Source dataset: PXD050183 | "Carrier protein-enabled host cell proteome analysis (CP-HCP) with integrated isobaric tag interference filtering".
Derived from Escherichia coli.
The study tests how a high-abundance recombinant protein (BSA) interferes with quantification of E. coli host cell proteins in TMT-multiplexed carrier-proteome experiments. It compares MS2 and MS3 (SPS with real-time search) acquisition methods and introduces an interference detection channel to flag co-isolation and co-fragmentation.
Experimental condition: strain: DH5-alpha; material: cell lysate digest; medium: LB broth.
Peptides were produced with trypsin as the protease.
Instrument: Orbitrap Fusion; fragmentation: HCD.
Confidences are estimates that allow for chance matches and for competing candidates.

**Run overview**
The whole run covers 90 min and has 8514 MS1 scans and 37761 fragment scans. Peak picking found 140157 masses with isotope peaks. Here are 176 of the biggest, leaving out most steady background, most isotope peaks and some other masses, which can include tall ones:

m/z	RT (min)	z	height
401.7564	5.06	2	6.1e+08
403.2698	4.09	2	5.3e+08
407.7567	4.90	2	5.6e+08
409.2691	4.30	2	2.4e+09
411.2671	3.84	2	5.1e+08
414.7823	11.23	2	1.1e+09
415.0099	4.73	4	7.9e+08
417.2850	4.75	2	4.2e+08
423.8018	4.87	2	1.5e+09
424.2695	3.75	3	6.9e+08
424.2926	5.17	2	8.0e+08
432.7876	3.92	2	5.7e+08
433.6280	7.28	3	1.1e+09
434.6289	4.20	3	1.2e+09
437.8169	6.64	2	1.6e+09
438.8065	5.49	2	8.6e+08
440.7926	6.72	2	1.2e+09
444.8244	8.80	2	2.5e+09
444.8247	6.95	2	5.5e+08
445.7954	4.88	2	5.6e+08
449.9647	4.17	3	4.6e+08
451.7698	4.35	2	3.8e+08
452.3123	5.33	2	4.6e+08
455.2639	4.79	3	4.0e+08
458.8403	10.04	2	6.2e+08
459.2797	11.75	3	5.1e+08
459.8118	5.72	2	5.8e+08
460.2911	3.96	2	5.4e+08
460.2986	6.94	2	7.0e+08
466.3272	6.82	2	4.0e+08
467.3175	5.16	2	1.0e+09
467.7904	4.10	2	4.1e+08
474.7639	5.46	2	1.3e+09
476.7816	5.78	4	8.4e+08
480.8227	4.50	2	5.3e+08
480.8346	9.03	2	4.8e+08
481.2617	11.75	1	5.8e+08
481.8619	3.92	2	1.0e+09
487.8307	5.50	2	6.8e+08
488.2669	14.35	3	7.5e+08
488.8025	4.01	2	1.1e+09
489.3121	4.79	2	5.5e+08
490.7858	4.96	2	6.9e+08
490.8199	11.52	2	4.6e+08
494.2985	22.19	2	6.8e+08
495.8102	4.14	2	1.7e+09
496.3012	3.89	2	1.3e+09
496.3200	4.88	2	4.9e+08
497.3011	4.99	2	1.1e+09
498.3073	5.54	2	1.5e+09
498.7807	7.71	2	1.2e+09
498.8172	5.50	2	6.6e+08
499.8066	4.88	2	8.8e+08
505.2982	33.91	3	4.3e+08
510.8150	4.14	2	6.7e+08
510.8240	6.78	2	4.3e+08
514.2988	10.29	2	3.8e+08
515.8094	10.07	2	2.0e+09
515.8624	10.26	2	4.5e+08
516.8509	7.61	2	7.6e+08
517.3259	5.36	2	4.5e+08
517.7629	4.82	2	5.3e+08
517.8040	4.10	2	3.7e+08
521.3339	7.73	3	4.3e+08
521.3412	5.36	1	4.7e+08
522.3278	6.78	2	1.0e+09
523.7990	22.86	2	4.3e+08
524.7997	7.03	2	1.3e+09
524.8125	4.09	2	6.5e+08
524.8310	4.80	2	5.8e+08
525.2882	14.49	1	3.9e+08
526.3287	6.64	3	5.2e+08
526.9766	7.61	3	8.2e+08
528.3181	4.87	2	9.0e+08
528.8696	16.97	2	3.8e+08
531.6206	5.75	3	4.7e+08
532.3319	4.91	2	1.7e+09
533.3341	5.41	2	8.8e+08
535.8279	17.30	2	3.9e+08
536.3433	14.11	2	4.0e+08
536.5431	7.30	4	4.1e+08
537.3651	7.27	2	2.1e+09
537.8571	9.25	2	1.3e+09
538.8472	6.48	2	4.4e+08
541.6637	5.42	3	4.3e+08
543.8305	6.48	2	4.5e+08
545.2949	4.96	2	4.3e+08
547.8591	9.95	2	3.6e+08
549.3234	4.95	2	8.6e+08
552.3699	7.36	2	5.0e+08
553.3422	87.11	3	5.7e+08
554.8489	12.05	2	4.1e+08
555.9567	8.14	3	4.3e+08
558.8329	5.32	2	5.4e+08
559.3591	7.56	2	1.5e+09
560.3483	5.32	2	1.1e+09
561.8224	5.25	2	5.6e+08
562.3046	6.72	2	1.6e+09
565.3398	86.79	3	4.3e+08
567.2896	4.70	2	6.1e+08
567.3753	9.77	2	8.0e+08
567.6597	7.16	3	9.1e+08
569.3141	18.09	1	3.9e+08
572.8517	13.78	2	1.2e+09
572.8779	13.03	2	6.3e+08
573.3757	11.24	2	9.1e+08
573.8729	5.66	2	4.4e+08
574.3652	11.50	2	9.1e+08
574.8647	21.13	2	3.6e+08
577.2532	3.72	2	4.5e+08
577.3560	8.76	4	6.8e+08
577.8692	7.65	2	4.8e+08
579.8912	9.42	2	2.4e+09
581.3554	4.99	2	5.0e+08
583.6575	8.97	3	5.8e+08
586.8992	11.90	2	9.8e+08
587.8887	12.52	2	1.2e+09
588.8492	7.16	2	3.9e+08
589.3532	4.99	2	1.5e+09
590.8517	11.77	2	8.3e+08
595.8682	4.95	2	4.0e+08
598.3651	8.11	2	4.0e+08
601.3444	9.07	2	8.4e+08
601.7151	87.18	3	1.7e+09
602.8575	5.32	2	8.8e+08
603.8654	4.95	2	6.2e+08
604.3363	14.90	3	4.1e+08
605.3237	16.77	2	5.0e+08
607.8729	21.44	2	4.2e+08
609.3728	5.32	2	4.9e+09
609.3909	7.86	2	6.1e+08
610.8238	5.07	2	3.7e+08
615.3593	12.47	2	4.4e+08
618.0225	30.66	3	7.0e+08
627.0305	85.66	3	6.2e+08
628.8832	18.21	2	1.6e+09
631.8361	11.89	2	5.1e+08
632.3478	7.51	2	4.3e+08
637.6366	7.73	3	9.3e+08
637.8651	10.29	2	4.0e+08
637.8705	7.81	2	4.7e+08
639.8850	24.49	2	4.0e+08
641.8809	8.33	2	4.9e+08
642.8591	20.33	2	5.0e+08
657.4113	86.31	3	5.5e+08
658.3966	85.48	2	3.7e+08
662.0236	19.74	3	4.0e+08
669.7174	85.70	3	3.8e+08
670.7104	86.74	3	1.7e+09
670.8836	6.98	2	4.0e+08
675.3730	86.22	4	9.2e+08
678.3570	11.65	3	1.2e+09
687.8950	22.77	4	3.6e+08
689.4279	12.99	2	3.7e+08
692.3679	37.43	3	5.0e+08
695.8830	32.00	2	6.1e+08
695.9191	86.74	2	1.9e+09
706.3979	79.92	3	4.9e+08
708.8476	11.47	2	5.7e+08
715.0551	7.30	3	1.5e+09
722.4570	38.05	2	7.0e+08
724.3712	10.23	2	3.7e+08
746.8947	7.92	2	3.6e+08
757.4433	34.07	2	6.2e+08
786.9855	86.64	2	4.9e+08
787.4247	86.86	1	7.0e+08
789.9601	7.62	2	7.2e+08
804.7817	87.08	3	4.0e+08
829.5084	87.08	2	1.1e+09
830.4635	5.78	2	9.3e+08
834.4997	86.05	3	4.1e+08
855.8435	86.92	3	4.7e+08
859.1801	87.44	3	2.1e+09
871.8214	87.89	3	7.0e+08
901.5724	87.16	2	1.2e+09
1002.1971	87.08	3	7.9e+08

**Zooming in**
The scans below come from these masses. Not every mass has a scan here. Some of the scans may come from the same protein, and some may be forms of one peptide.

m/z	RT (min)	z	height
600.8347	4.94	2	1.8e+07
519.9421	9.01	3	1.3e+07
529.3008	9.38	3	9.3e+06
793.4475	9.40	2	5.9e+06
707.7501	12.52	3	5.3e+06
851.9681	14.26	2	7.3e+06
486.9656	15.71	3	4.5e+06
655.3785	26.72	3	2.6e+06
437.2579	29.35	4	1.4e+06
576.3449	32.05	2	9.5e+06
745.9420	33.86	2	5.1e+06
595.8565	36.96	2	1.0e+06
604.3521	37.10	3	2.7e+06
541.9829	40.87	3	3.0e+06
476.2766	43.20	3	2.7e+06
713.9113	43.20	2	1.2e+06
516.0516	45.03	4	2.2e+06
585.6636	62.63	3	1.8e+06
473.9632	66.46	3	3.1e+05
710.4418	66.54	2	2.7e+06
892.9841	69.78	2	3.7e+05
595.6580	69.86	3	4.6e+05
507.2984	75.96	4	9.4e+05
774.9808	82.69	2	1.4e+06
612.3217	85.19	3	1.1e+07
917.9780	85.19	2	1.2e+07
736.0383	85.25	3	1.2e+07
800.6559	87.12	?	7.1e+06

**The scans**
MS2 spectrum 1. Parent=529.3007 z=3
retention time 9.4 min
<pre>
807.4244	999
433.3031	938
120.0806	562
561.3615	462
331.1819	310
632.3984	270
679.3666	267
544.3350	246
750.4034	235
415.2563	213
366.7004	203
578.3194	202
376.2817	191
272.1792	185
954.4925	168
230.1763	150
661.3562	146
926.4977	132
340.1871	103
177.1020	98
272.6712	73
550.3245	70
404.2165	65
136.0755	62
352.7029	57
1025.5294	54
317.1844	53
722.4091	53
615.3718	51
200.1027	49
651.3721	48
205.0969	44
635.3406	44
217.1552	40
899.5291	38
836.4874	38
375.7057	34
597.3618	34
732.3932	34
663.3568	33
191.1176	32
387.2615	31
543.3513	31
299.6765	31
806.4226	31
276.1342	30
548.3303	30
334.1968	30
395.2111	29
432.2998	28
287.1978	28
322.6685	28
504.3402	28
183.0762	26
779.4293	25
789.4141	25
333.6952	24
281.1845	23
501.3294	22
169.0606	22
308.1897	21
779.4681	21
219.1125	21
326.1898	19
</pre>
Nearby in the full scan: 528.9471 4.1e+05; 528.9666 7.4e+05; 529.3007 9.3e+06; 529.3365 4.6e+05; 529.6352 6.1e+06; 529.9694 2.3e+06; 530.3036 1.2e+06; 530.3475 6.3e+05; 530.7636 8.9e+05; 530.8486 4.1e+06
Ranking: {"[+229.1629]-GQYTAGFAQGK[+229.1629]": "99%"}
Source protein: Glucose-6-phosphate 1-dehydrogenase (zwf, Q8XCJ6)
Assigned peaks: immonium F at 120.0806, immonium Y at 136.0755, internal-GF-CO at 177.1020, internal-FA-CO at 191.1176, internal-AQ at 200.1027, internal-GF at 205.0969, y2++ at 217.1552, internal-FA at 219.1125, y3-NH3++ at 272.6712, internal-AGF at 276.1342, y3++ at 281.1845, b1 at 287.1978, y4-NH3++ at 308.1897, y1 at 376.2817, a2 at 387.2615, b2 at 415.2563, y2 at 433.3031, y3-H2O at 543.3513, y3-NH3 at 544.3350, a3 at 550.3245, y3 at 561.3615, b3 at 578.3194, y4-NH3 at 615.3718, y4 at 632.3984, a4 at 651.3721, b4-H2O at 661.3562, b4 at 679.3666, a5 at 722.4091, b5-H2O at 732.3932, b5 at 750.4034, a6 at 779.4293, y5 at 779.4681, b6-H2O at 789.4141, b6 at 807.4244, y6 at 836.4874, a7 at 926.4977, b7 at 954.4925, b8 at 1025.5294

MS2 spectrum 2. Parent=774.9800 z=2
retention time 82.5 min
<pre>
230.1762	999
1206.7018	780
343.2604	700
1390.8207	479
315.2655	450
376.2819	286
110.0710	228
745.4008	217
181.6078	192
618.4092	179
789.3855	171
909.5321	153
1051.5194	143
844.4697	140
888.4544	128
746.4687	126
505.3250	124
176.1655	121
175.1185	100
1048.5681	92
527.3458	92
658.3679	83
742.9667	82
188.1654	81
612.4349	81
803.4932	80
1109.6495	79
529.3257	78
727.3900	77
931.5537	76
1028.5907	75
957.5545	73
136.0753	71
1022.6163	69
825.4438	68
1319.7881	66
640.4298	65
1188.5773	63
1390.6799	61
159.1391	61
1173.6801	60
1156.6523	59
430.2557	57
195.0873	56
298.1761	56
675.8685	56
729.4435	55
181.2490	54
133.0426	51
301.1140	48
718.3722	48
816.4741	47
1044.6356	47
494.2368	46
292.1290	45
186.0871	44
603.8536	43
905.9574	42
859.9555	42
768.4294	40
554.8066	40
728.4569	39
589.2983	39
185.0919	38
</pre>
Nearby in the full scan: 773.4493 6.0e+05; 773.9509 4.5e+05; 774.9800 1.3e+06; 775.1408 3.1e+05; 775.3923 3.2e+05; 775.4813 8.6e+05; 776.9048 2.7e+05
Ranking: {"[+229.1629]-LPSLYQLEK[+229.1629]": "99%"}
Source protein: Glucose-6-phosphate 1-dehydrogenase (zwf, Q8XCJ6)
Assigned peaks: immonium Y at 136.0753, internal-PS at 185.0919, internal-PSL at 298.1761, a1 at 315.2655, b1 at 343.2604, y1 at 376.2819, y2 at 505.3250, b3 at 527.3458, y8++ at 603.8536, a4 at 612.4349, y3 at 618.4092, b4 at 640.4298, y4-H2O at 728.4569, y4-NH3 at 729.4435, y4 at 746.4687, b5 at 803.4932, y5 at 909.5321, b6 at 931.5537, y6 at 1022.6163, b7 at 1044.6356, y7 at 1109.6495, b8-NH3 at 1156.6523, b8 at 1173.6801, y8 at 1206.7018

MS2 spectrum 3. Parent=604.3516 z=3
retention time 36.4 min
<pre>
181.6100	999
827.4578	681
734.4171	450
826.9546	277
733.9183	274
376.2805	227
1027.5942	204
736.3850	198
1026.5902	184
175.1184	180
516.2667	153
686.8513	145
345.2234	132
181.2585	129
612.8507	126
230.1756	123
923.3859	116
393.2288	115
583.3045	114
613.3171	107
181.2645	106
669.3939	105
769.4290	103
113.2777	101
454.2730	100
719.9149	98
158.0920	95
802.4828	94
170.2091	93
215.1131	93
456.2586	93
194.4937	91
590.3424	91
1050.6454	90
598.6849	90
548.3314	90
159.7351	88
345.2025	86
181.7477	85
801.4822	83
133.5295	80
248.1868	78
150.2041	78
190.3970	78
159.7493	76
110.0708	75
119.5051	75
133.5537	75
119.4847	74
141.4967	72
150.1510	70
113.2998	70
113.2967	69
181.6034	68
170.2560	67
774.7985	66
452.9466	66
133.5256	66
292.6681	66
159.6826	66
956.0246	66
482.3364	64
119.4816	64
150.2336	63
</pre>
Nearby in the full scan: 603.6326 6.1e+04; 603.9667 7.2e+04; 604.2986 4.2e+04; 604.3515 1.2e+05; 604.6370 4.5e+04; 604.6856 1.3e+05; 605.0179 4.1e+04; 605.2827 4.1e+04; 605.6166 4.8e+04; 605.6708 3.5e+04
Ranking: {"[+229.1629]-DGNIRPQTILELGR": "99%"}
Source protein: Adenosine deaminase (add, Q8X661)
Assigned peaks: y1-NH3 at 158.0920, y1 at 175.1184, y2-NH3 at 215.1131, b1 at 345.2025, y3 at 345.2234, b5++ at 393.2288, y4-H2O at 456.2586, b3 at 516.2667, p-NH3+++ at 598.6849, b9++ at 612.8507, b10++ at 669.3939, b11++ at 733.9183, b11++ 13C at 734.4171, y7 at 801.4822, y9 at 1026.5902, y9 13C at 1027.5942

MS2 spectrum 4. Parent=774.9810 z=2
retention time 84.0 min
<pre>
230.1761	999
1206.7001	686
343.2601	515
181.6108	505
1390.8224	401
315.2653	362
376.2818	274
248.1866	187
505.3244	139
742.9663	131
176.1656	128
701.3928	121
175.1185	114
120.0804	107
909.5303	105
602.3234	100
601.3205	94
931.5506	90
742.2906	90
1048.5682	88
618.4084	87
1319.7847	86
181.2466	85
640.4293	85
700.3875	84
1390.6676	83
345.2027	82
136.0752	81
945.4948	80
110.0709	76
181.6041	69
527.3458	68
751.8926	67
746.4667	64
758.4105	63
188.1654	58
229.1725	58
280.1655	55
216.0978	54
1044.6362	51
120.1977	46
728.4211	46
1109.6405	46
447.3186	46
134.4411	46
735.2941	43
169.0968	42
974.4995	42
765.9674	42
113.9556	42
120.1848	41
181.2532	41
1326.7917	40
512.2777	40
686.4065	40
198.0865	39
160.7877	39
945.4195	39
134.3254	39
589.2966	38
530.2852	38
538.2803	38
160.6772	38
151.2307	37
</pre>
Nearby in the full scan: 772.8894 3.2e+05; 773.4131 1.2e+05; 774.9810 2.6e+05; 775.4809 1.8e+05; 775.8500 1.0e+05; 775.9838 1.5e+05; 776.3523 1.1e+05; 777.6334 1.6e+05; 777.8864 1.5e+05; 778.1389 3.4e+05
Same precursor as scan 2, but 2 min later. Recurring here: scan 2's b7, y1, y2, y3, y4, y5, y7 and y8.
Ranking: {"[+229.1629]-LPSLYQLEK[+229.1629]": "99%"}
Source protein: Glucose-6-phosphate 1-dehydrogenase (zwf, Q8XCJ6)
Assigned peaks: immonium Y at 136.0752, a1 at 315.2653, b1 at 343.2601, y1 at 376.2818, y2 at 505.3244, b3 at 527.3458, y3 at 618.4084, b4 at 640.4293, y4 at 746.4667, p-H2O++ at 765.9674, y5 at 909.5303, b6 at 931.5506, b7 at 1044.6362, y7 at 1109.6405, y8 at 1206.7001

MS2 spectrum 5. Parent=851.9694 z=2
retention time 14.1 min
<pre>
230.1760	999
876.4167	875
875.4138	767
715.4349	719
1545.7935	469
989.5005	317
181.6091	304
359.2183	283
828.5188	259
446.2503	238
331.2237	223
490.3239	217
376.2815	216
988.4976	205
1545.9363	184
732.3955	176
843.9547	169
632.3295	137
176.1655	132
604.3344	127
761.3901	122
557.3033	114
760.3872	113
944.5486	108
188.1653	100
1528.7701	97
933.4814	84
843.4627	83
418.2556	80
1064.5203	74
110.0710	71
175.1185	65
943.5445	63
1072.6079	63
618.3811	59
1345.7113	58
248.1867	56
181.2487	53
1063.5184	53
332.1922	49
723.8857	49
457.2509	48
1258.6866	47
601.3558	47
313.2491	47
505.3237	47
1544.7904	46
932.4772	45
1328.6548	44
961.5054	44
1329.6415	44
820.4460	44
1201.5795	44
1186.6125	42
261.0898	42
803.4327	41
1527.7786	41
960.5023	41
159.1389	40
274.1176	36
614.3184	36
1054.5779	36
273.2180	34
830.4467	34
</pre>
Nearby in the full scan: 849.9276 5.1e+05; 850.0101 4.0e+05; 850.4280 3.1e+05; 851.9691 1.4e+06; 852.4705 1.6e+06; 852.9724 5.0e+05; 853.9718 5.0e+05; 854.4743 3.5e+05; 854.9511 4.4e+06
Ranking: {"[+229.1629]-ESWQDLPQNK[+229.1629]": "99%"}
Source protein: Glucose-6-phosphate 1-dehydrogenase (zwf, Q8XCJ6)
Assigned peaks: a1 at 331.2237, b1 at 359.2183, y1 at 376.2815, a2 at 418.2556, b2 at 446.2503, y2 at 490.3239, y3-NH3 at 601.3558, a3 at 604.3344, b3-H2O at 614.3184, y3 at 618.3811, b3 at 632.3295, y4 at 715.4349, a4 at 732.3955, b4 at 760.3872, y5 at 828.5188, p-NH3++ at 843.4627, b5 at 875.4138, y6 at 943.5445, a6 at 960.5023, a6 13C at 961.5054, b6 at 988.4976, y7-NH3 at 1054.5779

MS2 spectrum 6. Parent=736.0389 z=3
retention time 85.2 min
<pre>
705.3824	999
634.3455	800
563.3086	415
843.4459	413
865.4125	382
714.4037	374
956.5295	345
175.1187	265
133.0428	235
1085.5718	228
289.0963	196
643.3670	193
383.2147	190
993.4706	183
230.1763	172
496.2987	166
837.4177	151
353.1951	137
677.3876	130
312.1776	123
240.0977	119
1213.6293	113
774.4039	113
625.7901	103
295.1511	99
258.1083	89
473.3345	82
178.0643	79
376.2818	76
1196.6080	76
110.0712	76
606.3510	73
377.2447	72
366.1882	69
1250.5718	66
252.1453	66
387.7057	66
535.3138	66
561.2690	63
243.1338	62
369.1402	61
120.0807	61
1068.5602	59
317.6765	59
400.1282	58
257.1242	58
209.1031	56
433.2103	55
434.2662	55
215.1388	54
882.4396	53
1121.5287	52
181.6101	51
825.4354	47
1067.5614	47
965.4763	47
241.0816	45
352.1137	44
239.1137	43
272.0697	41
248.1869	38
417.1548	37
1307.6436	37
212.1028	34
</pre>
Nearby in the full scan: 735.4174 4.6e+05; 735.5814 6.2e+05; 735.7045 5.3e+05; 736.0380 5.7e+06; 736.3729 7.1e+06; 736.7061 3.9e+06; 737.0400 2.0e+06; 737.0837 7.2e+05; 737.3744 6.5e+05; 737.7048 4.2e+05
Ranking: {"[+229.1629]-FGEAAC[+57.0215]QQELEAFLAHR": "99%"}
Source protein: Adenosine deaminase (add, Q8X661)
Assigned peaks: immonium H at 110.0712, immonium F at 120.0807, immonium C(cam) at 133.0428, y1 at 175.1187, internal-AH at 209.1031, internal-EL-CO at 215.1388, internal-QE-H2O at 240.0977, internal-EL at 243.1338, internal-QQ at 257.1242, internal-QE at 258.1083, internal-C[+57.0215]Q at 289.0963, y2-NH3 at 295.1511, y2 at 312.1776, y3-NH3 at 366.1882, y3 at 383.2147, internal-C[+57.0215]QQ at 417.1548, b2 at 434.2662, y4 at 496.2987, a3 at 535.3138, b3 at 563.3086, b4 at 634.3455, y5 at 643.3670, b5 at 705.3824, y6 at 714.4037, y7-H2O at 825.4354, a6 at 837.4177, y7 at 843.4459, b6 at 865.4125, y8 at 956.5295, a7 at 965.4763, b7 at 993.4706, y9-H2O at 1067.5614, y9-NH3 at 1068.5602, y9 at 1085.5718, b8 at 1121.5287, y10-NH3 at 1196.6080, y10 at 1213.6293, b9 at 1250.5718

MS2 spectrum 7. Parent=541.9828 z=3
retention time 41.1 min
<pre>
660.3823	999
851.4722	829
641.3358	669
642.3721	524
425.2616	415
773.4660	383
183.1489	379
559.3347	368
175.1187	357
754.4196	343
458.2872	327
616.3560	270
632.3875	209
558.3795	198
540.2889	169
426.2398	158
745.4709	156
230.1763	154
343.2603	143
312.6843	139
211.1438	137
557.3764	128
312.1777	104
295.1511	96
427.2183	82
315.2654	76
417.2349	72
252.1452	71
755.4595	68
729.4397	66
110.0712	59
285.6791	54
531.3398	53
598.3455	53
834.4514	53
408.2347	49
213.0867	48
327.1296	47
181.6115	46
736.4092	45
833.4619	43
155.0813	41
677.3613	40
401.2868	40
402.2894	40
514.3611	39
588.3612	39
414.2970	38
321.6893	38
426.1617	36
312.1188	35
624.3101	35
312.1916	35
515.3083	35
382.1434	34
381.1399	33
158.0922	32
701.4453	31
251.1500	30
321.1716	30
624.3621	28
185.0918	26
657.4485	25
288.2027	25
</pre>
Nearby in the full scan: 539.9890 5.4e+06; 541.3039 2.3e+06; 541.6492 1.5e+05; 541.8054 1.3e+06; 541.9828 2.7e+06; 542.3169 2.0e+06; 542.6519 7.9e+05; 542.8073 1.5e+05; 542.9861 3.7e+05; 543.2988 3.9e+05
Ranking: {"[+229.1629]-IDTTLPLTDIHR": "99%"}
Source protein: Adenosine deaminase (add, Q8X661)
Assigned peaks: immonium H at 110.0712, y1-NH3 at 158.0922, y1 at 175.1187, internal-LP-CO at 183.1489, internal-LP at 211.1438, internal-IH at 251.1500, y2-NH3 at 295.1511, y2 at 312.1777, internal-TLP at 312.1916, y5++ at 321.1716, y3-NH3 at 408.2347, y7-H2O++ at 417.2349, y3 at 425.2616, y7++ at 426.2398, internal-PLTD at 427.2183, y4 at 540.2889, y5-NH3 at 624.3101, y5 at 641.3358, b4-H2O at 642.3721, b4 at 660.3823, internal-PLTDIH at 677.3613, y6-H2O at 736.4092, y6 at 754.4196, b5 at 773.4660, y7-H2O at 833.4619, y7-NH3 at 834.4514, y7 at 851.4722

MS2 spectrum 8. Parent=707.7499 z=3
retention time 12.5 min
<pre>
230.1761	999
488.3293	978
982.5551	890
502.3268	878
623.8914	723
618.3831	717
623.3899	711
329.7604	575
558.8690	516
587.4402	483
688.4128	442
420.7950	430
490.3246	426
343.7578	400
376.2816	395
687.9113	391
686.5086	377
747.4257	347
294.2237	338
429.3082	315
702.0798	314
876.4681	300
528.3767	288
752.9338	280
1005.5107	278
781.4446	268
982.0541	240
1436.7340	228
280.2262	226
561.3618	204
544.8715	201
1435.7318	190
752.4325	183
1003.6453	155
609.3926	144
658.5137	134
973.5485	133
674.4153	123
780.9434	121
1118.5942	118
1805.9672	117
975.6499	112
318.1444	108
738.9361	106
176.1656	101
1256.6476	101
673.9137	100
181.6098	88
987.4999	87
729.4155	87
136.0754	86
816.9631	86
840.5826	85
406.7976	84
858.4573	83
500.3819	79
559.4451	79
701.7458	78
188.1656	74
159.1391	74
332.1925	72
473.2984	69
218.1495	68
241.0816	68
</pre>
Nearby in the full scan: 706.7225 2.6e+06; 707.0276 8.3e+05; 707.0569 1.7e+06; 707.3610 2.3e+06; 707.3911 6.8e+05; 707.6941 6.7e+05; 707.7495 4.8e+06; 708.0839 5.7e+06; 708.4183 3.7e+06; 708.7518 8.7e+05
Ranking: {"[+229.1629]-K[+229.1629]VPGYLEEEGANK[+229.1629]": "99%"}
Source protein: Glucose-6-phosphate 1-dehydrogenase (zwf, Q8XCJ6)
Assigned peaks: immonium Y at 136.0754, b1++ at 294.2237, b2++ at 343.7578, y1 at 376.2816, b4++ at 420.7950, y2-NH3 at 473.2984, y2 at 490.3246, b5++ at 502.3268, b6++ at 558.8690, a1 at 559.4451, y3 at 561.3618, b1 at 587.4402, y4 at 618.3831, b7++ at 623.3899, b7++ 13C at 623.8914, a2 at 658.5137, b2 at 686.5086, b8++ at 687.9113, b8++ 13C at 688.4128, p-H2O+++ at 701.7458, p-NH3+++ at 702.0798, y5-H2O at 729.4155, y5 at 747.4257, b9++ at 752.4325, b9++ 13C at 752.9338, b10++ at 780.9434, b4 at 840.5826, y6-H2O at 858.4573, y6 at 876.4681, a5 at 975.6499, y7-H2O at 987.4999, b5 at 1003.6453, y7 at 1005.5107, y8 at 1118.5942, y11 at 1435.7318, y11 13C at 1436.7340

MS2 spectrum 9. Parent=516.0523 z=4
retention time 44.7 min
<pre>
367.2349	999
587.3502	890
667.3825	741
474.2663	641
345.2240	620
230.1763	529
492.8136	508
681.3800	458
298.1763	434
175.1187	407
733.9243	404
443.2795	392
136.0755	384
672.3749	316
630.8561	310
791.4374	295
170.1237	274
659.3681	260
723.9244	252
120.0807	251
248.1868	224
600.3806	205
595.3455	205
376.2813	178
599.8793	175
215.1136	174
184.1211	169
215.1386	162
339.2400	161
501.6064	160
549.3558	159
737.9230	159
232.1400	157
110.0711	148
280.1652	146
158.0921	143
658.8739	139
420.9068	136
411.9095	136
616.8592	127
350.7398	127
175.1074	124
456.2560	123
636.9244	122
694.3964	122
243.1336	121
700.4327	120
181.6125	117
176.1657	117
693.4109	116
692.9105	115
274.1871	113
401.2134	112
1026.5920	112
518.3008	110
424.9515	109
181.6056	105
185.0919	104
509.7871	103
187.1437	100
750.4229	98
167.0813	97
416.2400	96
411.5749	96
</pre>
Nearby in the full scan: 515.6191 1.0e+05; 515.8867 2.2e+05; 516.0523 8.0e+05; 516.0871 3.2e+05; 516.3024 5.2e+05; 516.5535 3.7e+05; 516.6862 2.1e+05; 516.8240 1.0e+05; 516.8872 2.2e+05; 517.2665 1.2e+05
Compared with scan 3, this peptide measures about 250.15 Da heavier. The peaks in common include scan 3's y1, y3 and y9. Moved by the same mass, divided by the ion's charge: scan 3's b1 to 595.3455 (b3 here), b5++ to 518.3008 (b7++ here), b9++ to 737.9230 (b11++ here).
Ranking: {"[+229.1629]-HLDGNIRPQTILELGR": "99%"}
Source protein: Adenosine deaminase (add, Q8X661)
Assigned peaks: immonium H at 110.0711, y1-NH3 at 158.0921, y1 at 175.1187, b1++ at 184.1211, internal-TI-CO at 187.1437, y2-NH3 at 215.1136, internal-TI at 215.1386, y2 at 232.1400, internal-LE at 243.1336, b3++ at 298.1763, a1 at 339.2400, y3 at 345.2240, b1 at 367.2349, b9+++ at 420.9068, y4-H2O at 456.2560, y4 at 474.2663, b7-NH3++ at 509.7871, b7++ at 518.3008, y5 at 587.3502, b3 at 595.3455, b9++ at 630.8561, b10-H2O++ at 672.3749, b10++ at 681.3800, y6 at 700.4327, y13++ at 733.9243, b11++ at 737.9230, y14++ at 791.4374, y9 at 1026.5920

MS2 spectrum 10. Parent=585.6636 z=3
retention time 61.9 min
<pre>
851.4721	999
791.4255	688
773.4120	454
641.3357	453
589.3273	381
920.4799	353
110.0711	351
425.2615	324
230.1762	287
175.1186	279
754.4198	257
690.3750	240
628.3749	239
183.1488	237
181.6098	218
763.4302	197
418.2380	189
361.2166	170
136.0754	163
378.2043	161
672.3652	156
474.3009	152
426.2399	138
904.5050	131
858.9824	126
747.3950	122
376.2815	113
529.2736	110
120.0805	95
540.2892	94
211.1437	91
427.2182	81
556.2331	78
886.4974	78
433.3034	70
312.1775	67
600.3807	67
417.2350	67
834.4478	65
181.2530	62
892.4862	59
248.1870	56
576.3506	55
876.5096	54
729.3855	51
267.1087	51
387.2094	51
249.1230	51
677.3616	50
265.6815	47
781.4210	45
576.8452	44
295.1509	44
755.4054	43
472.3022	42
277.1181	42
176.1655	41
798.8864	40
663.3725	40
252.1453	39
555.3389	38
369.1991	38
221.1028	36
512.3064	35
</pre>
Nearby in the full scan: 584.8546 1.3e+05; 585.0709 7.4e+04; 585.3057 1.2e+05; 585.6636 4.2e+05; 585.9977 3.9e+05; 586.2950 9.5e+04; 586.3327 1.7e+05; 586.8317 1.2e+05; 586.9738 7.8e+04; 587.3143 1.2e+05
Compared with scan 7, the neutral mass is about 131.04 Da heavier. The peaks in common include scan 7's y1, y2, y3, y4, y5, y6, y7 and y7++. Moved by the same mass: that scan's b4 to 791.4255 (b5 here), b5 to 904.5050 (b6 here).
Ranking: {"[+229.1629]-MIDTTLPLTDIHR": "99%"}
Source protein: Adenosine deaminase (add, Q8X661)
Assigned peaks: immonium H at 110.0711, y1 at 175.1186, internal-LP-CO at 183.1488, internal-LP at 211.1437, y2-NH3 at 295.1509, y2 at 312.1775, y6-NH3++ at 369.1991, y7-H2O++ at 417.2350, y3 at 425.2615, y7++ at 426.2399, internal-PLTD at 427.2182, y4 at 540.2892, b3 at 589.3273, y5 at 641.3357, b4-H2O at 672.3652, internal-PLTDIH at 677.3616, b4 at 690.3750, y6 at 754.4198, b5-H2O at 773.4120, b5 at 791.4255, y7-NH3 at 834.4478, y7 at 851.4721, a6 at 876.5096, b6-H2O at 886.4974, b6 at 904.5050

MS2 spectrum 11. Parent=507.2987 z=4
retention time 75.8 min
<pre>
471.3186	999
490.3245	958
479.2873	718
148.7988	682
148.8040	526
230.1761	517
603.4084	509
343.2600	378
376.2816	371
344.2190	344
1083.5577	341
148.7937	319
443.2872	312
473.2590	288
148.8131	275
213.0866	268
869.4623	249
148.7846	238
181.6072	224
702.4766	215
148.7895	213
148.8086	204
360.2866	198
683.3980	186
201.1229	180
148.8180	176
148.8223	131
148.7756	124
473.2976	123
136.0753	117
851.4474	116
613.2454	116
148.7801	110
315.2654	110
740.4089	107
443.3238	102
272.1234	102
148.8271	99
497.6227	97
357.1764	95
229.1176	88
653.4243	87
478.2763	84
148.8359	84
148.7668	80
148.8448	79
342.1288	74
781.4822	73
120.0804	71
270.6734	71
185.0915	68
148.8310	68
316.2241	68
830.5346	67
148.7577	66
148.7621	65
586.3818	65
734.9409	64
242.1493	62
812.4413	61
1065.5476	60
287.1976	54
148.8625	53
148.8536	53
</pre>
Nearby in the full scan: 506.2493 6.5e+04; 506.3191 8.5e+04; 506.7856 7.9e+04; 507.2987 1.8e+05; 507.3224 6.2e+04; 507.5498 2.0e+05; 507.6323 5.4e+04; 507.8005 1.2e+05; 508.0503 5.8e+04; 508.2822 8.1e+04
Ranking: {"[+229.1629]-LQPDEGVDIQVLNK[+229.1629]": "99%"}
Source protein: Glucose-6-phosphate 1-dehydrogenase (zwf, Q8XCJ6)
Assigned peaks: a1 at 315.2654, b1 at 343.2600, y1 at 376.2816, a2 at 443.3238, b2 at 471.3186, y2-NH3 at 473.2976, y2 at 490.3245, y3-NH3 at 586.3818, y3 at 603.4084, b4 at 683.3980, y4 at 702.4766, b5 at 812.4413, y5 at 830.5346, b6-H2O at 851.4474, b6 at 869.4623, b8-H2O at 1065.5476, b8 at 1083.5577

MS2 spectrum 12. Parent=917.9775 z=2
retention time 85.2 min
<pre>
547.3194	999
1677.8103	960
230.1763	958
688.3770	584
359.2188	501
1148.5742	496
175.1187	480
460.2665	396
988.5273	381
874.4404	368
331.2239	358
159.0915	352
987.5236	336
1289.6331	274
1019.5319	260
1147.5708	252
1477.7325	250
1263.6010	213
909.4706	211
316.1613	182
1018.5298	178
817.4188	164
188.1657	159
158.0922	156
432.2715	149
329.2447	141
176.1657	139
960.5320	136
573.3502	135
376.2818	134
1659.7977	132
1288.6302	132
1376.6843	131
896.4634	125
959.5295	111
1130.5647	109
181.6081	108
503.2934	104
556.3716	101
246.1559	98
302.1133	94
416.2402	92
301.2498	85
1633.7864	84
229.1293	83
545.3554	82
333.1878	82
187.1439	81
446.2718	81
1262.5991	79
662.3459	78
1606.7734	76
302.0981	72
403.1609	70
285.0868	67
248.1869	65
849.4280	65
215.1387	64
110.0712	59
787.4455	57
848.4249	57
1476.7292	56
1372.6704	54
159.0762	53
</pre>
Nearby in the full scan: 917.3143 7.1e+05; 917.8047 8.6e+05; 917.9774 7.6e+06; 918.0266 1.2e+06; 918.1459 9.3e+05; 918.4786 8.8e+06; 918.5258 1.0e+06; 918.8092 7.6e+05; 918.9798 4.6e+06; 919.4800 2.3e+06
Ranking: {"[+229.1629]-ETIDEGLWDTLSAR": "99%"}
Source protein: Glucose-6-phosphate 1-dehydrogenase (zwf, Q8XCJ6)
Assigned peaks: y1-NH3 at 158.0922, internal-SA at 159.0762, immonium W at 159.0915, y1 at 175.1187, internal-TI-CO at 187.1439, internal-TI at 215.1387, y2-NH3 at 229.1293, y2 at 246.1559, internal-DEG at 302.0981, internal-WD at 302.1133, y3-NH3 at 316.1613, y3 at 333.1878, internal-WDT at 403.1609, y4 at 446.2718, a3 at 545.3554, y5 at 547.3194, b3 at 573.3502, y6 at 662.3459, b4 at 688.3770, b5 at 817.4188, y7 at 848.4249, b6 at 874.4404, a7 at 959.5295, b7 at 987.5236, b7 13C at 988.5273, y9 at 1018.5298, y10 at 1147.5708, y11 at 1262.5991, b9 at 1288.6302, y13 at 1476.7292

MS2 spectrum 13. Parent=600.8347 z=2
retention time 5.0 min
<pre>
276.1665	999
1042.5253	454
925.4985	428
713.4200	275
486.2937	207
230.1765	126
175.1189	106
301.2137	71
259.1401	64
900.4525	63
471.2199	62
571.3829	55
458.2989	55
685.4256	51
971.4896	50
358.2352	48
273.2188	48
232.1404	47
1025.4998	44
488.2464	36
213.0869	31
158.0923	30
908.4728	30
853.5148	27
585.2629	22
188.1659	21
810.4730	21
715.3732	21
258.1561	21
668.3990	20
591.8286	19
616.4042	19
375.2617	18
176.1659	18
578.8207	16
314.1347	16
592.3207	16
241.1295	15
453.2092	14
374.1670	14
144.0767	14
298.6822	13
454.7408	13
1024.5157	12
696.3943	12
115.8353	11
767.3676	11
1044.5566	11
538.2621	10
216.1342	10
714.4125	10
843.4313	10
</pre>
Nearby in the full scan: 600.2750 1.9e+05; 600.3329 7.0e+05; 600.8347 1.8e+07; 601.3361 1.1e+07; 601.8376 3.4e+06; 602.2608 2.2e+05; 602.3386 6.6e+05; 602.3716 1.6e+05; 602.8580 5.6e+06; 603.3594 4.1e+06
Ranking: {"[+229.1629]-AGQLNPDTR": "99%"}
Source protein: Glucose-6-phosphate 1-dehydrogenase (zwf, Q8XCJ6)
Assigned peaks: y1-NH3 at 158.0923, y1 at 175.1189, internal-PD at 213.0869, y2-H2O at 258.1561, y2-NH3 at 259.1401, y2 at 276.1665, internal-PDT at 314.1347, y3-NH3 at 374.1670, y4-NH3 at 471.2199, y4 at 488.2464, y5-NH3 at 585.2629, p-H2O++ at 591.8286, p-NH3++ at 592.3207, b5-NH3 at 696.3943, b5 at 713.4200, y6 at 715.3732, b6 at 810.4730, y7 at 843.4313, y8 at 900.4525, b7-NH3 at 908.4728, b7 at 925.4985

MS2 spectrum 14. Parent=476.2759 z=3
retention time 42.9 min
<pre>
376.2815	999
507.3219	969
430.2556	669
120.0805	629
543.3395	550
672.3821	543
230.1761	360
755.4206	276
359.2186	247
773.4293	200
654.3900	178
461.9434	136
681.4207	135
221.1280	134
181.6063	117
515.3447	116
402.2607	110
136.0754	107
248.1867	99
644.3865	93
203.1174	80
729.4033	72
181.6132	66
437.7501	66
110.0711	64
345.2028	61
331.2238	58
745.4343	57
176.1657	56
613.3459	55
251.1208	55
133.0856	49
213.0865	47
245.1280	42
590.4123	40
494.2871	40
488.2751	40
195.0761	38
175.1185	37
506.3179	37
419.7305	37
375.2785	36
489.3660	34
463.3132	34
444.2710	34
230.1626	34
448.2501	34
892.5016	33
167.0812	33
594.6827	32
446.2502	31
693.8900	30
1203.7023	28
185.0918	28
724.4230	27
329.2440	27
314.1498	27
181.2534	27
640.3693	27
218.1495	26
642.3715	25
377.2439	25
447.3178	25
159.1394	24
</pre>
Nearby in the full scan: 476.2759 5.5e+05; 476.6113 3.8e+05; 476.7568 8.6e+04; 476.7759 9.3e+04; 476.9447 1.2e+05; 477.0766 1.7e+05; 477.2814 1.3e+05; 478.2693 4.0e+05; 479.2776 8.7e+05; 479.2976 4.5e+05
Ranking: {"[+229.1629]-EALETFMK[+229.1629]": "99%"}
Source protein: Glucose-6-phosphate 1-dehydrogenase (zwf, Q8XCJ6)
Assigned peaks: immonium F at 120.0805, a1 at 331.2238, b1 at 359.2186, y1 at 376.2815, a2 at 402.2607, b2 at 430.2556, y2 at 507.3219, a3 at 515.3447, b3 at 543.3395, a4 at 644.3865, y3 at 654.3900, b4 at 672.3821, a5 at 745.4343, b5-H2O at 755.4206, b5 at 773.4293

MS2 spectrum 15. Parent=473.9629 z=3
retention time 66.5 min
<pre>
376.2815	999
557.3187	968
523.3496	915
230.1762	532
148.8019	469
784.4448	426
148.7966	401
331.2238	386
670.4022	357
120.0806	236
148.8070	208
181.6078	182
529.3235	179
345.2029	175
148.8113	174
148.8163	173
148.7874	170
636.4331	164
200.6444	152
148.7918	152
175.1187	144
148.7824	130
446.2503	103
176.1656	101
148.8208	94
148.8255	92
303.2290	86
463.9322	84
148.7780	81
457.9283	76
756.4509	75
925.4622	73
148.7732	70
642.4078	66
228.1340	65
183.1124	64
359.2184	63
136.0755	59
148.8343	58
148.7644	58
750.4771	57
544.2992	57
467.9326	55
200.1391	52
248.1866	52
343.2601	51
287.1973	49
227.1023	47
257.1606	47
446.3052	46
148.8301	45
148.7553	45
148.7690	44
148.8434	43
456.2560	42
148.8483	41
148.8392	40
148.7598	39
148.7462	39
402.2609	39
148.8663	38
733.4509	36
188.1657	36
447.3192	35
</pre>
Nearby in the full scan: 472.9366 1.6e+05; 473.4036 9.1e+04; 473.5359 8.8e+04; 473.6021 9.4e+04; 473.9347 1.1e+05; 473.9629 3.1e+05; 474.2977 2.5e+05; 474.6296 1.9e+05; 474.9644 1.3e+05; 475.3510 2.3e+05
Ranking: {"[+229.1629]-TPELNLFK[+229.1629]": "99%"}
Source protein: Glucose-6-phosphate 1-dehydrogenase (zwf, Q8XCJ6)
Assigned peaks: immonium F at 120.0806, internal-LN-CO at 200.1391, internal-PE at 227.1023, internal-LN at 228.1340, a1 at 303.2290, b1 at 331.2238, y1 at 376.2815, y2 at 523.3496, a3 at 529.3235, b3 at 557.3187, y3 at 636.4331, a4 at 642.4078, b4 at 670.4022, y4-NH3 at 733.4509, y4 at 750.4771, a5 at 756.4509, b5 at 784.4448

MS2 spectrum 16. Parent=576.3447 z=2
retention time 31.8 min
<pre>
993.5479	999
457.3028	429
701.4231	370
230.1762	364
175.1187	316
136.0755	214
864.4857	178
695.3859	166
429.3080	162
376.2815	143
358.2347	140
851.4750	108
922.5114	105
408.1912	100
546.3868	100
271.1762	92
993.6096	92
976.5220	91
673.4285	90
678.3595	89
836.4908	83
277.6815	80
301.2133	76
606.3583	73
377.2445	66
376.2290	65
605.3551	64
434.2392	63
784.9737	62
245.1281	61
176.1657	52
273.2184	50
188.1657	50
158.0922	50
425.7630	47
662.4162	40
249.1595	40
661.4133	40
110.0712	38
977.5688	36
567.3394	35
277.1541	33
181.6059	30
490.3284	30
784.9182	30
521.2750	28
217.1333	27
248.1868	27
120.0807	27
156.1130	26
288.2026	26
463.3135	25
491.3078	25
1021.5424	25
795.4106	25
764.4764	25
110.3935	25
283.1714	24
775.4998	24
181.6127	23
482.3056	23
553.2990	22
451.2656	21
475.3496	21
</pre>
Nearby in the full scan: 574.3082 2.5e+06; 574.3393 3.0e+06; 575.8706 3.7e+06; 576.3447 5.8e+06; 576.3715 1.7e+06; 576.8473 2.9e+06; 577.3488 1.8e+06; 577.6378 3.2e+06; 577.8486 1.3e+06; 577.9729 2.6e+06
Ranking: {"[+229.1629]-AGVPFYLR": "98%"}
Source protein: Glucose-6-phosphate 1-dehydrogenase (zwf, Q8XCJ6)
Assigned peaks: immonium F at 120.0807, immonium Y at 136.0755, y1-NH3 at 158.0922, y1 at 175.1187, internal-PF-CO at 217.1333, internal-PF at 245.1281, internal-YL-CO at 249.1595, y2-NH3 at 271.1762, internal-YL at 277.1541, y2 at 288.2026, b1 at 301.2133, b2 at 358.2347, internal-PFY at 408.1912, a3 at 429.3080, y3-NH3 at 434.2392, y3 at 451.2656, b3 at 457.3028, internal-PFYL at 521.2750, p-H2O++ at 567.3394, a5 at 673.4285, y5-NH3 at 678.3595, y5 at 695.3859, b5 at 701.4231, a6 at 836.4908, y7 at 851.4750, b6 at 864.4857, b7 at 977.5688

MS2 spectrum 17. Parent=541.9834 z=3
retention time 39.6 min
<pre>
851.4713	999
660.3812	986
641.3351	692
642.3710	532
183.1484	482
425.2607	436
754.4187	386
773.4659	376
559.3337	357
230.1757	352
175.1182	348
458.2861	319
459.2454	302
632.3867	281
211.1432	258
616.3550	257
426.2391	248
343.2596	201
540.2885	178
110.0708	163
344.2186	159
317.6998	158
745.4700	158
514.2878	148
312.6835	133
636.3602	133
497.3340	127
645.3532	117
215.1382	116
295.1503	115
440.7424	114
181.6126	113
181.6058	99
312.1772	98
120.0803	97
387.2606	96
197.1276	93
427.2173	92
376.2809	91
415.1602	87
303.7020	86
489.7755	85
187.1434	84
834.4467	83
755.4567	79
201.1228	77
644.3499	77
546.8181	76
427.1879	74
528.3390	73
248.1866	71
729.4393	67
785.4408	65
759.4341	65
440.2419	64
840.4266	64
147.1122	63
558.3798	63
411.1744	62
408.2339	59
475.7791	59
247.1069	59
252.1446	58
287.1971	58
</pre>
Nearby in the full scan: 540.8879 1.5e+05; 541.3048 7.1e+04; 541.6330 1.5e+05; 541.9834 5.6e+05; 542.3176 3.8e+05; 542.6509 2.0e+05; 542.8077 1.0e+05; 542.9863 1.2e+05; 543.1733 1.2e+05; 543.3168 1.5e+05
Same precursor as scan 7, but 2 min earlier. Recurring here: scan 7's y1, y2, y3, y4, y5, y6, y7 and y7++.
Ranking: {"[+229.1629]-IDTTLPLTDIHR": "99%"}
Source protein: Adenosine deaminase (add, Q8X661)
Assigned peaks: immonium H at 110.0708, y1 at 175.1182, internal-LP-CO at 183.1484, internal-TL-CO at 187.1434, internal-TL-H2O at 197.1276, internal-LP at 211.1432, internal-TL at 215.1382, y2-NH3 at 295.1503, y2 at 312.1772, y3-NH3 at 408.2339, y3 at 425.2607, y7++ at 426.2391, internal-PLTD at 427.2173, y4 at 540.2885, b3 at 559.3337, y5 at 641.3351, b4-H2O at 642.3710, b4 at 660.3812, y6 at 754.4187, b5 at 773.4659, y7-NH3 at 834.4467, y7 at 851.4713

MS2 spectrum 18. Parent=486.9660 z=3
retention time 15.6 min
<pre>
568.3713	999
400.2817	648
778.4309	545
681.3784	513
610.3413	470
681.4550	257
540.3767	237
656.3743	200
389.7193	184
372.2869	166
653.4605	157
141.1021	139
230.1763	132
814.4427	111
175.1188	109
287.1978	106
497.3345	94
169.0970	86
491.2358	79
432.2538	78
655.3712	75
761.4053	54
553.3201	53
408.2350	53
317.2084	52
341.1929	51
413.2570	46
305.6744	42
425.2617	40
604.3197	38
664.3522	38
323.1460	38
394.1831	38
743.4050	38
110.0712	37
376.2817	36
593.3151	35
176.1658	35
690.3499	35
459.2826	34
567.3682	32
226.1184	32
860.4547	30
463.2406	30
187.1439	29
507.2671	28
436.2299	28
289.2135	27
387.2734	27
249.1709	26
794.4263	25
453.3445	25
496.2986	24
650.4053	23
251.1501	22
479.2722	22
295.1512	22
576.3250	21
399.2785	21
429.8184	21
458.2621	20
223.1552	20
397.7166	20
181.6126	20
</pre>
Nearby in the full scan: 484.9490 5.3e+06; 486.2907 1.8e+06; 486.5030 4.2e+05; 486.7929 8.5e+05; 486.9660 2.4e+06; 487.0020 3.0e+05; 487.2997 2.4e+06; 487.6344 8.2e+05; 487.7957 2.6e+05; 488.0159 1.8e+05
Ranking: {"[+229.1629]-GIPALPAGGAHIR": "99%"}
Source protein: Chaperone protein HscA (hscA, P0A6Z2)
Assigned peaks: immonium H at 110.0712, internal-PA-CO at 141.1021, internal-PA at 169.0970, y1 at 175.1188, internal-HI-CO at 223.1552, internal-PAG at 226.1184, internal-HI at 251.1501, y6++ at 305.6744, internal-GGAH at 323.1460, y7++ at 341.1929, y8++ at 389.7193, y3-NH3 at 408.2350, y3 at 425.2617, y4-NH3 at 479.2722, internal-PAGGAH at 491.2358, y4 at 496.2986, y5 at 553.3201, y6-NH3 at 593.3151, y6 at 610.3413, y7-NH3 at 664.3522, y7 at 681.3784, b5 at 681.4550, y8-NH3 at 761.4053, y8 at 778.4309

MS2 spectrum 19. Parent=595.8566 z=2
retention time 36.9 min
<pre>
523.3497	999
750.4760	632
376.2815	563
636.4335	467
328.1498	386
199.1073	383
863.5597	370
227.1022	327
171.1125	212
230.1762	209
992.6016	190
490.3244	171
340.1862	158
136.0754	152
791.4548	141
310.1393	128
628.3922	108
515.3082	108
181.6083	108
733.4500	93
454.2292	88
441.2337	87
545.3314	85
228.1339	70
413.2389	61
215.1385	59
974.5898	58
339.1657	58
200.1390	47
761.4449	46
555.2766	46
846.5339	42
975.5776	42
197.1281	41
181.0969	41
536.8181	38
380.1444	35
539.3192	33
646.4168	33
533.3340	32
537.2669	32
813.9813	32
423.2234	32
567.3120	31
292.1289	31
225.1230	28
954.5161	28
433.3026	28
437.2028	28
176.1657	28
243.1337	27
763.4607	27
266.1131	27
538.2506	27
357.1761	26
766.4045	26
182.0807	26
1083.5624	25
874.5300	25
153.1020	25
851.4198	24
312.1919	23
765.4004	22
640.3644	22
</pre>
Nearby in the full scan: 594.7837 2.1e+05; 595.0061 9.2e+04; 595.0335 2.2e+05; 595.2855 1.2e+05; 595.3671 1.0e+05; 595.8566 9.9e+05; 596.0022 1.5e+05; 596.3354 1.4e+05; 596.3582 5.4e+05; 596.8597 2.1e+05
Against scan 15, this peptide measures about 229.17 Da lighter. The peaks in common include that scan's y1, y2, y3 and y4. Moved by the same mass: scan 15's b3 to 328.1498, b4 to 441.2337, b5 to 555.2766.
Ranking: {"TPELNLFK[+229.1629]": "99%"}
Source protein: Glucose-6-phosphate 1-dehydrogenase (zwf, Q8XCJ6)
Assigned peaks: a2 at 171.1125, b2-H2O at 181.0969, b2 at 199.1073, internal-LN-CO at 200.1390, internal-EL-CO at 215.1385, internal-EL-H2O at 225.1230, internal-PE at 227.1022, internal-LN at 228.1339, internal-EL at 243.1337, b3-H2O at 310.1393, b3 at 328.1498, internal-ELN-H2O at 339.1657, internal-PEL at 340.1862, internal-ELN at 357.1761, y1 at 376.2815, a4 at 413.2389, b4-H2O at 423.2234, b4 at 441.2337, internal-PELN at 454.2292, y2 at 523.3497, y7-NH3++ at 536.8181, b5-H2O at 537.2669, b5-NH3 at 538.2506, y7++ at 545.3314, b5 at 555.2766, internal-PELNL at 567.3120, y3 at 636.4335, y4-NH3 at 733.4500, y4 at 750.4760, y5-NH3 at 846.5339, y5 at 863.5597, y6-H2O at 974.5898, y6-NH3 at 975.5776, y6 at 992.6016

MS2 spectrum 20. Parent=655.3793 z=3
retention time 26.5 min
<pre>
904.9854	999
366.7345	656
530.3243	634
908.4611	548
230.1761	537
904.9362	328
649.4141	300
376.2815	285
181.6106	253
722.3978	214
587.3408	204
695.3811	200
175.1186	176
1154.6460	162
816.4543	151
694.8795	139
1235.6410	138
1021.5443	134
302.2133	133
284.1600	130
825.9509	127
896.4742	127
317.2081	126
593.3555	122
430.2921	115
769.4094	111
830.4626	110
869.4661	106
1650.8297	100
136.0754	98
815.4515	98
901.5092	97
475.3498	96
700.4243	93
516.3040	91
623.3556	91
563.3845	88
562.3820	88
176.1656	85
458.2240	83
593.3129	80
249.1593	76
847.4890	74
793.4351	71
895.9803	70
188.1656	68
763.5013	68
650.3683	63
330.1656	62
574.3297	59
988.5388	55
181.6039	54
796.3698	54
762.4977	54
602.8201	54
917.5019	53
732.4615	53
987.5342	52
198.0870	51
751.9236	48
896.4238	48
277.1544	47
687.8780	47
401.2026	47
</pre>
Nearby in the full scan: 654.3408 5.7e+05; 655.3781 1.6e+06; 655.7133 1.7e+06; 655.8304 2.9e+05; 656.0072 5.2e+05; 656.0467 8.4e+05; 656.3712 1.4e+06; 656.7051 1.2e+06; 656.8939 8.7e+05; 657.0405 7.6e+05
Ranking: {"[+229.1629]-TNAALDTANTISSVK[+229.1629]": "90%"}
Source protein: Chaperone protein HscA (hscA, P0A6Z2)
Assigned peaks: y1 at 376.2815, y2 at 475.3498, b3 at 516.3040, y3 at 562.3820, b4 at 587.3408, y4 at 649.4141, b5 at 700.4243, y13-NH3++ at 751.9236, y5 at 762.4977, b6 at 815.4515, b8 at 987.5342, b8 13C at 988.5388

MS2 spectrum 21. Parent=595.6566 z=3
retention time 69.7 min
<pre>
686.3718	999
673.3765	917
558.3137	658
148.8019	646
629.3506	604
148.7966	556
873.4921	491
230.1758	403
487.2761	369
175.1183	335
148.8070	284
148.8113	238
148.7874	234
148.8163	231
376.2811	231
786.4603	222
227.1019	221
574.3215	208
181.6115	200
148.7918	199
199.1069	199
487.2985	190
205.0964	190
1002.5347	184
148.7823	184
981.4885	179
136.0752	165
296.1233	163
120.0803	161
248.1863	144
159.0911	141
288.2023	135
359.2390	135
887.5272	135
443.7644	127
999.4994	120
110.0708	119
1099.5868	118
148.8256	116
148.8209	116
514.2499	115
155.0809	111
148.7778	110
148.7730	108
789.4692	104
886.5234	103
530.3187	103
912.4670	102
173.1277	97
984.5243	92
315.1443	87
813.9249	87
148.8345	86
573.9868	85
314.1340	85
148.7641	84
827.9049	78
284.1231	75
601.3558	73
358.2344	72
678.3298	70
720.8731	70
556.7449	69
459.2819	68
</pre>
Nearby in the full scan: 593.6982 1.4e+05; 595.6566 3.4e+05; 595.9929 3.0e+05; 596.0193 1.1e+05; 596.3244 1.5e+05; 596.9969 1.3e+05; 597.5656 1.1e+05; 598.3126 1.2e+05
Ranking: {"[+229.1629]-AGEAAGPESIWQAIR": "99%"}
Source protein: Adenosine deaminase (add, Q8X661)
Assigned peaks: internal-GP at 155.0809, immonium W at 159.0911, y1 at 175.1183, internal-PE-CO at 199.1069, internal-PE at 227.1019, internal-GPE at 284.1231, y2 at 288.2023, internal-PES-H2O at 296.1233, internal-PES at 314.1340, internal-WQ at 315.1443, b2 at 358.2344, y3 at 359.2390, a3 at 459.2819, b3 at 487.2761, y4 at 487.2985, b4 at 558.3137, b5 at 629.3506, y5 at 673.3765, b6 at 686.3718, y6 at 786.4603, y7 at 873.4921, b8 at 912.4670, b9-H2O at 981.4885, y8-H2O at 984.5243, b9 at 999.4994, y8 at 1002.5347, y9 at 1099.5868

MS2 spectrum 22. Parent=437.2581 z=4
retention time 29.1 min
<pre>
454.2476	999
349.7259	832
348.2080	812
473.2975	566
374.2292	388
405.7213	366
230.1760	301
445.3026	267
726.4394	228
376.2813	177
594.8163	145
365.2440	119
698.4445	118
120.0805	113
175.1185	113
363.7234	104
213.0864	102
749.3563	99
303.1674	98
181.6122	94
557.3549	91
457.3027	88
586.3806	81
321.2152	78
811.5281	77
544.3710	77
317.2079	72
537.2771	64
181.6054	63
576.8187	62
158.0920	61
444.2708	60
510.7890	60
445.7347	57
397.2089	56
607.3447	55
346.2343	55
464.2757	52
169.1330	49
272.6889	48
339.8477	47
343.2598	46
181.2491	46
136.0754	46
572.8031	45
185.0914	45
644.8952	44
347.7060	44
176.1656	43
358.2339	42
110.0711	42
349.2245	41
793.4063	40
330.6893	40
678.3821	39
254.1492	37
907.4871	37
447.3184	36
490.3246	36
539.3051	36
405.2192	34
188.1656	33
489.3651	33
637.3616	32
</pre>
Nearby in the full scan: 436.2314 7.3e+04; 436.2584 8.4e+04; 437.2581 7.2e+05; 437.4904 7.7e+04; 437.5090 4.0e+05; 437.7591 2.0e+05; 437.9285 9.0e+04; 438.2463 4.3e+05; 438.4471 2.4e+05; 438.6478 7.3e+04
Ranking: unknown

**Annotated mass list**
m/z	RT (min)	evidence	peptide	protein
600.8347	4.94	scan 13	[+229.1629]-AGQLNPDTR	zwf
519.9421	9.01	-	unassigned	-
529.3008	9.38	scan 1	[+229.1629]-GQYTAGFAQGK[+229.1629]	zwf
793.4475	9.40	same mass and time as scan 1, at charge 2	[+229.1629]-GQYTAGFAQGK[+229.1629]	zwf
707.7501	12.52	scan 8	[+229.1629]-K[+229.1629]VPGYLEEEGANK[+229.1629]	zwf
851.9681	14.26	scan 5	[+229.1629]-ESWQDLPQNK[+229.1629]	zwf
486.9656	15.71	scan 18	[+229.1629]-GIPALPAGGAHIR	hscA
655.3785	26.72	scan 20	[+229.1629]-TNAALDTANTISSVK[+229.1629]	hscA
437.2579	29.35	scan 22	unassigned	-
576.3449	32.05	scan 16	[+229.1629]-AGVPFYLR	zwf
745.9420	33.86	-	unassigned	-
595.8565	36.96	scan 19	TPELNLFK[+229.1629]	zwf
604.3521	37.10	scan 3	[+229.1629]-DGNIRPQTILELGR	add
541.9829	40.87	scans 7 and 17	[+229.1629]-IDTTLPLTDIHR	add
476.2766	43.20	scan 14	[+229.1629]-EALETFMK[+229.1629]	zwf
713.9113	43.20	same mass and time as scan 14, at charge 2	[+229.1629]-EALETFMK[+229.1629]	zwf
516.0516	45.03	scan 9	[+229.1629]-HLDGNIRPQTILELGR	add
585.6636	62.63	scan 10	[+229.1629]-MIDTTLPLTDIHR	add
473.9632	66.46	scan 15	[+229.1629]-TPELNLFK[+229.1629]	zwf
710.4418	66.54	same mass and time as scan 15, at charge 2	[+229.1629]-TPELNLFK[+229.1629]	zwf
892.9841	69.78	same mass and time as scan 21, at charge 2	[+229.1629]-AGEAAGPESIWQAIR	add
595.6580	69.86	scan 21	[+229.1629]-AGEAAGPESIWQAIR	add
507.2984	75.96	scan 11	[+229.1629]-LQPDEGVDIQVLNK[+229.1629]	zwf
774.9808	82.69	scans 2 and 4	[+229.1629]-LPSLYQLEK[+229.1629]	zwf
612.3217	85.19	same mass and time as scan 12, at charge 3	[+229.1629]-ETIDEGLWDTLSAR	zwf
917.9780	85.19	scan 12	[+229.1629]-ETIDEGLWDTLSAR	zwf
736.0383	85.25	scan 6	[+229.1629]-FGEAAC[+57.0215]QQELEAFLAHR	add
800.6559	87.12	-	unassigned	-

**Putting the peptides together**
- Scans 1, 2, 4, 5, 8, 11, 12, 13, 14, 15, 16 and 19: 10 peptides of Glucose-6-phosphate 1-dehydrogenase (zwf, Q8XCJ6). These scans cover residues 27-44, 64-85, 286-309, 329-336, 354-371 and 376-389 of its 491 residues.
- Scans 3, 6, 7, 9, 10, 17 and 21: 6 peptides of Adenosine deaminase (add, Q8X661). These scans cover residues 1-29, 144-160 and 198-212 of its 333 residues.
- Scans 18 and 20: 2 peptides of Chaperone protein HscA (hscA, P0A6Z2). These scans cover residues 72-86 and 458-470 of its 616 residues.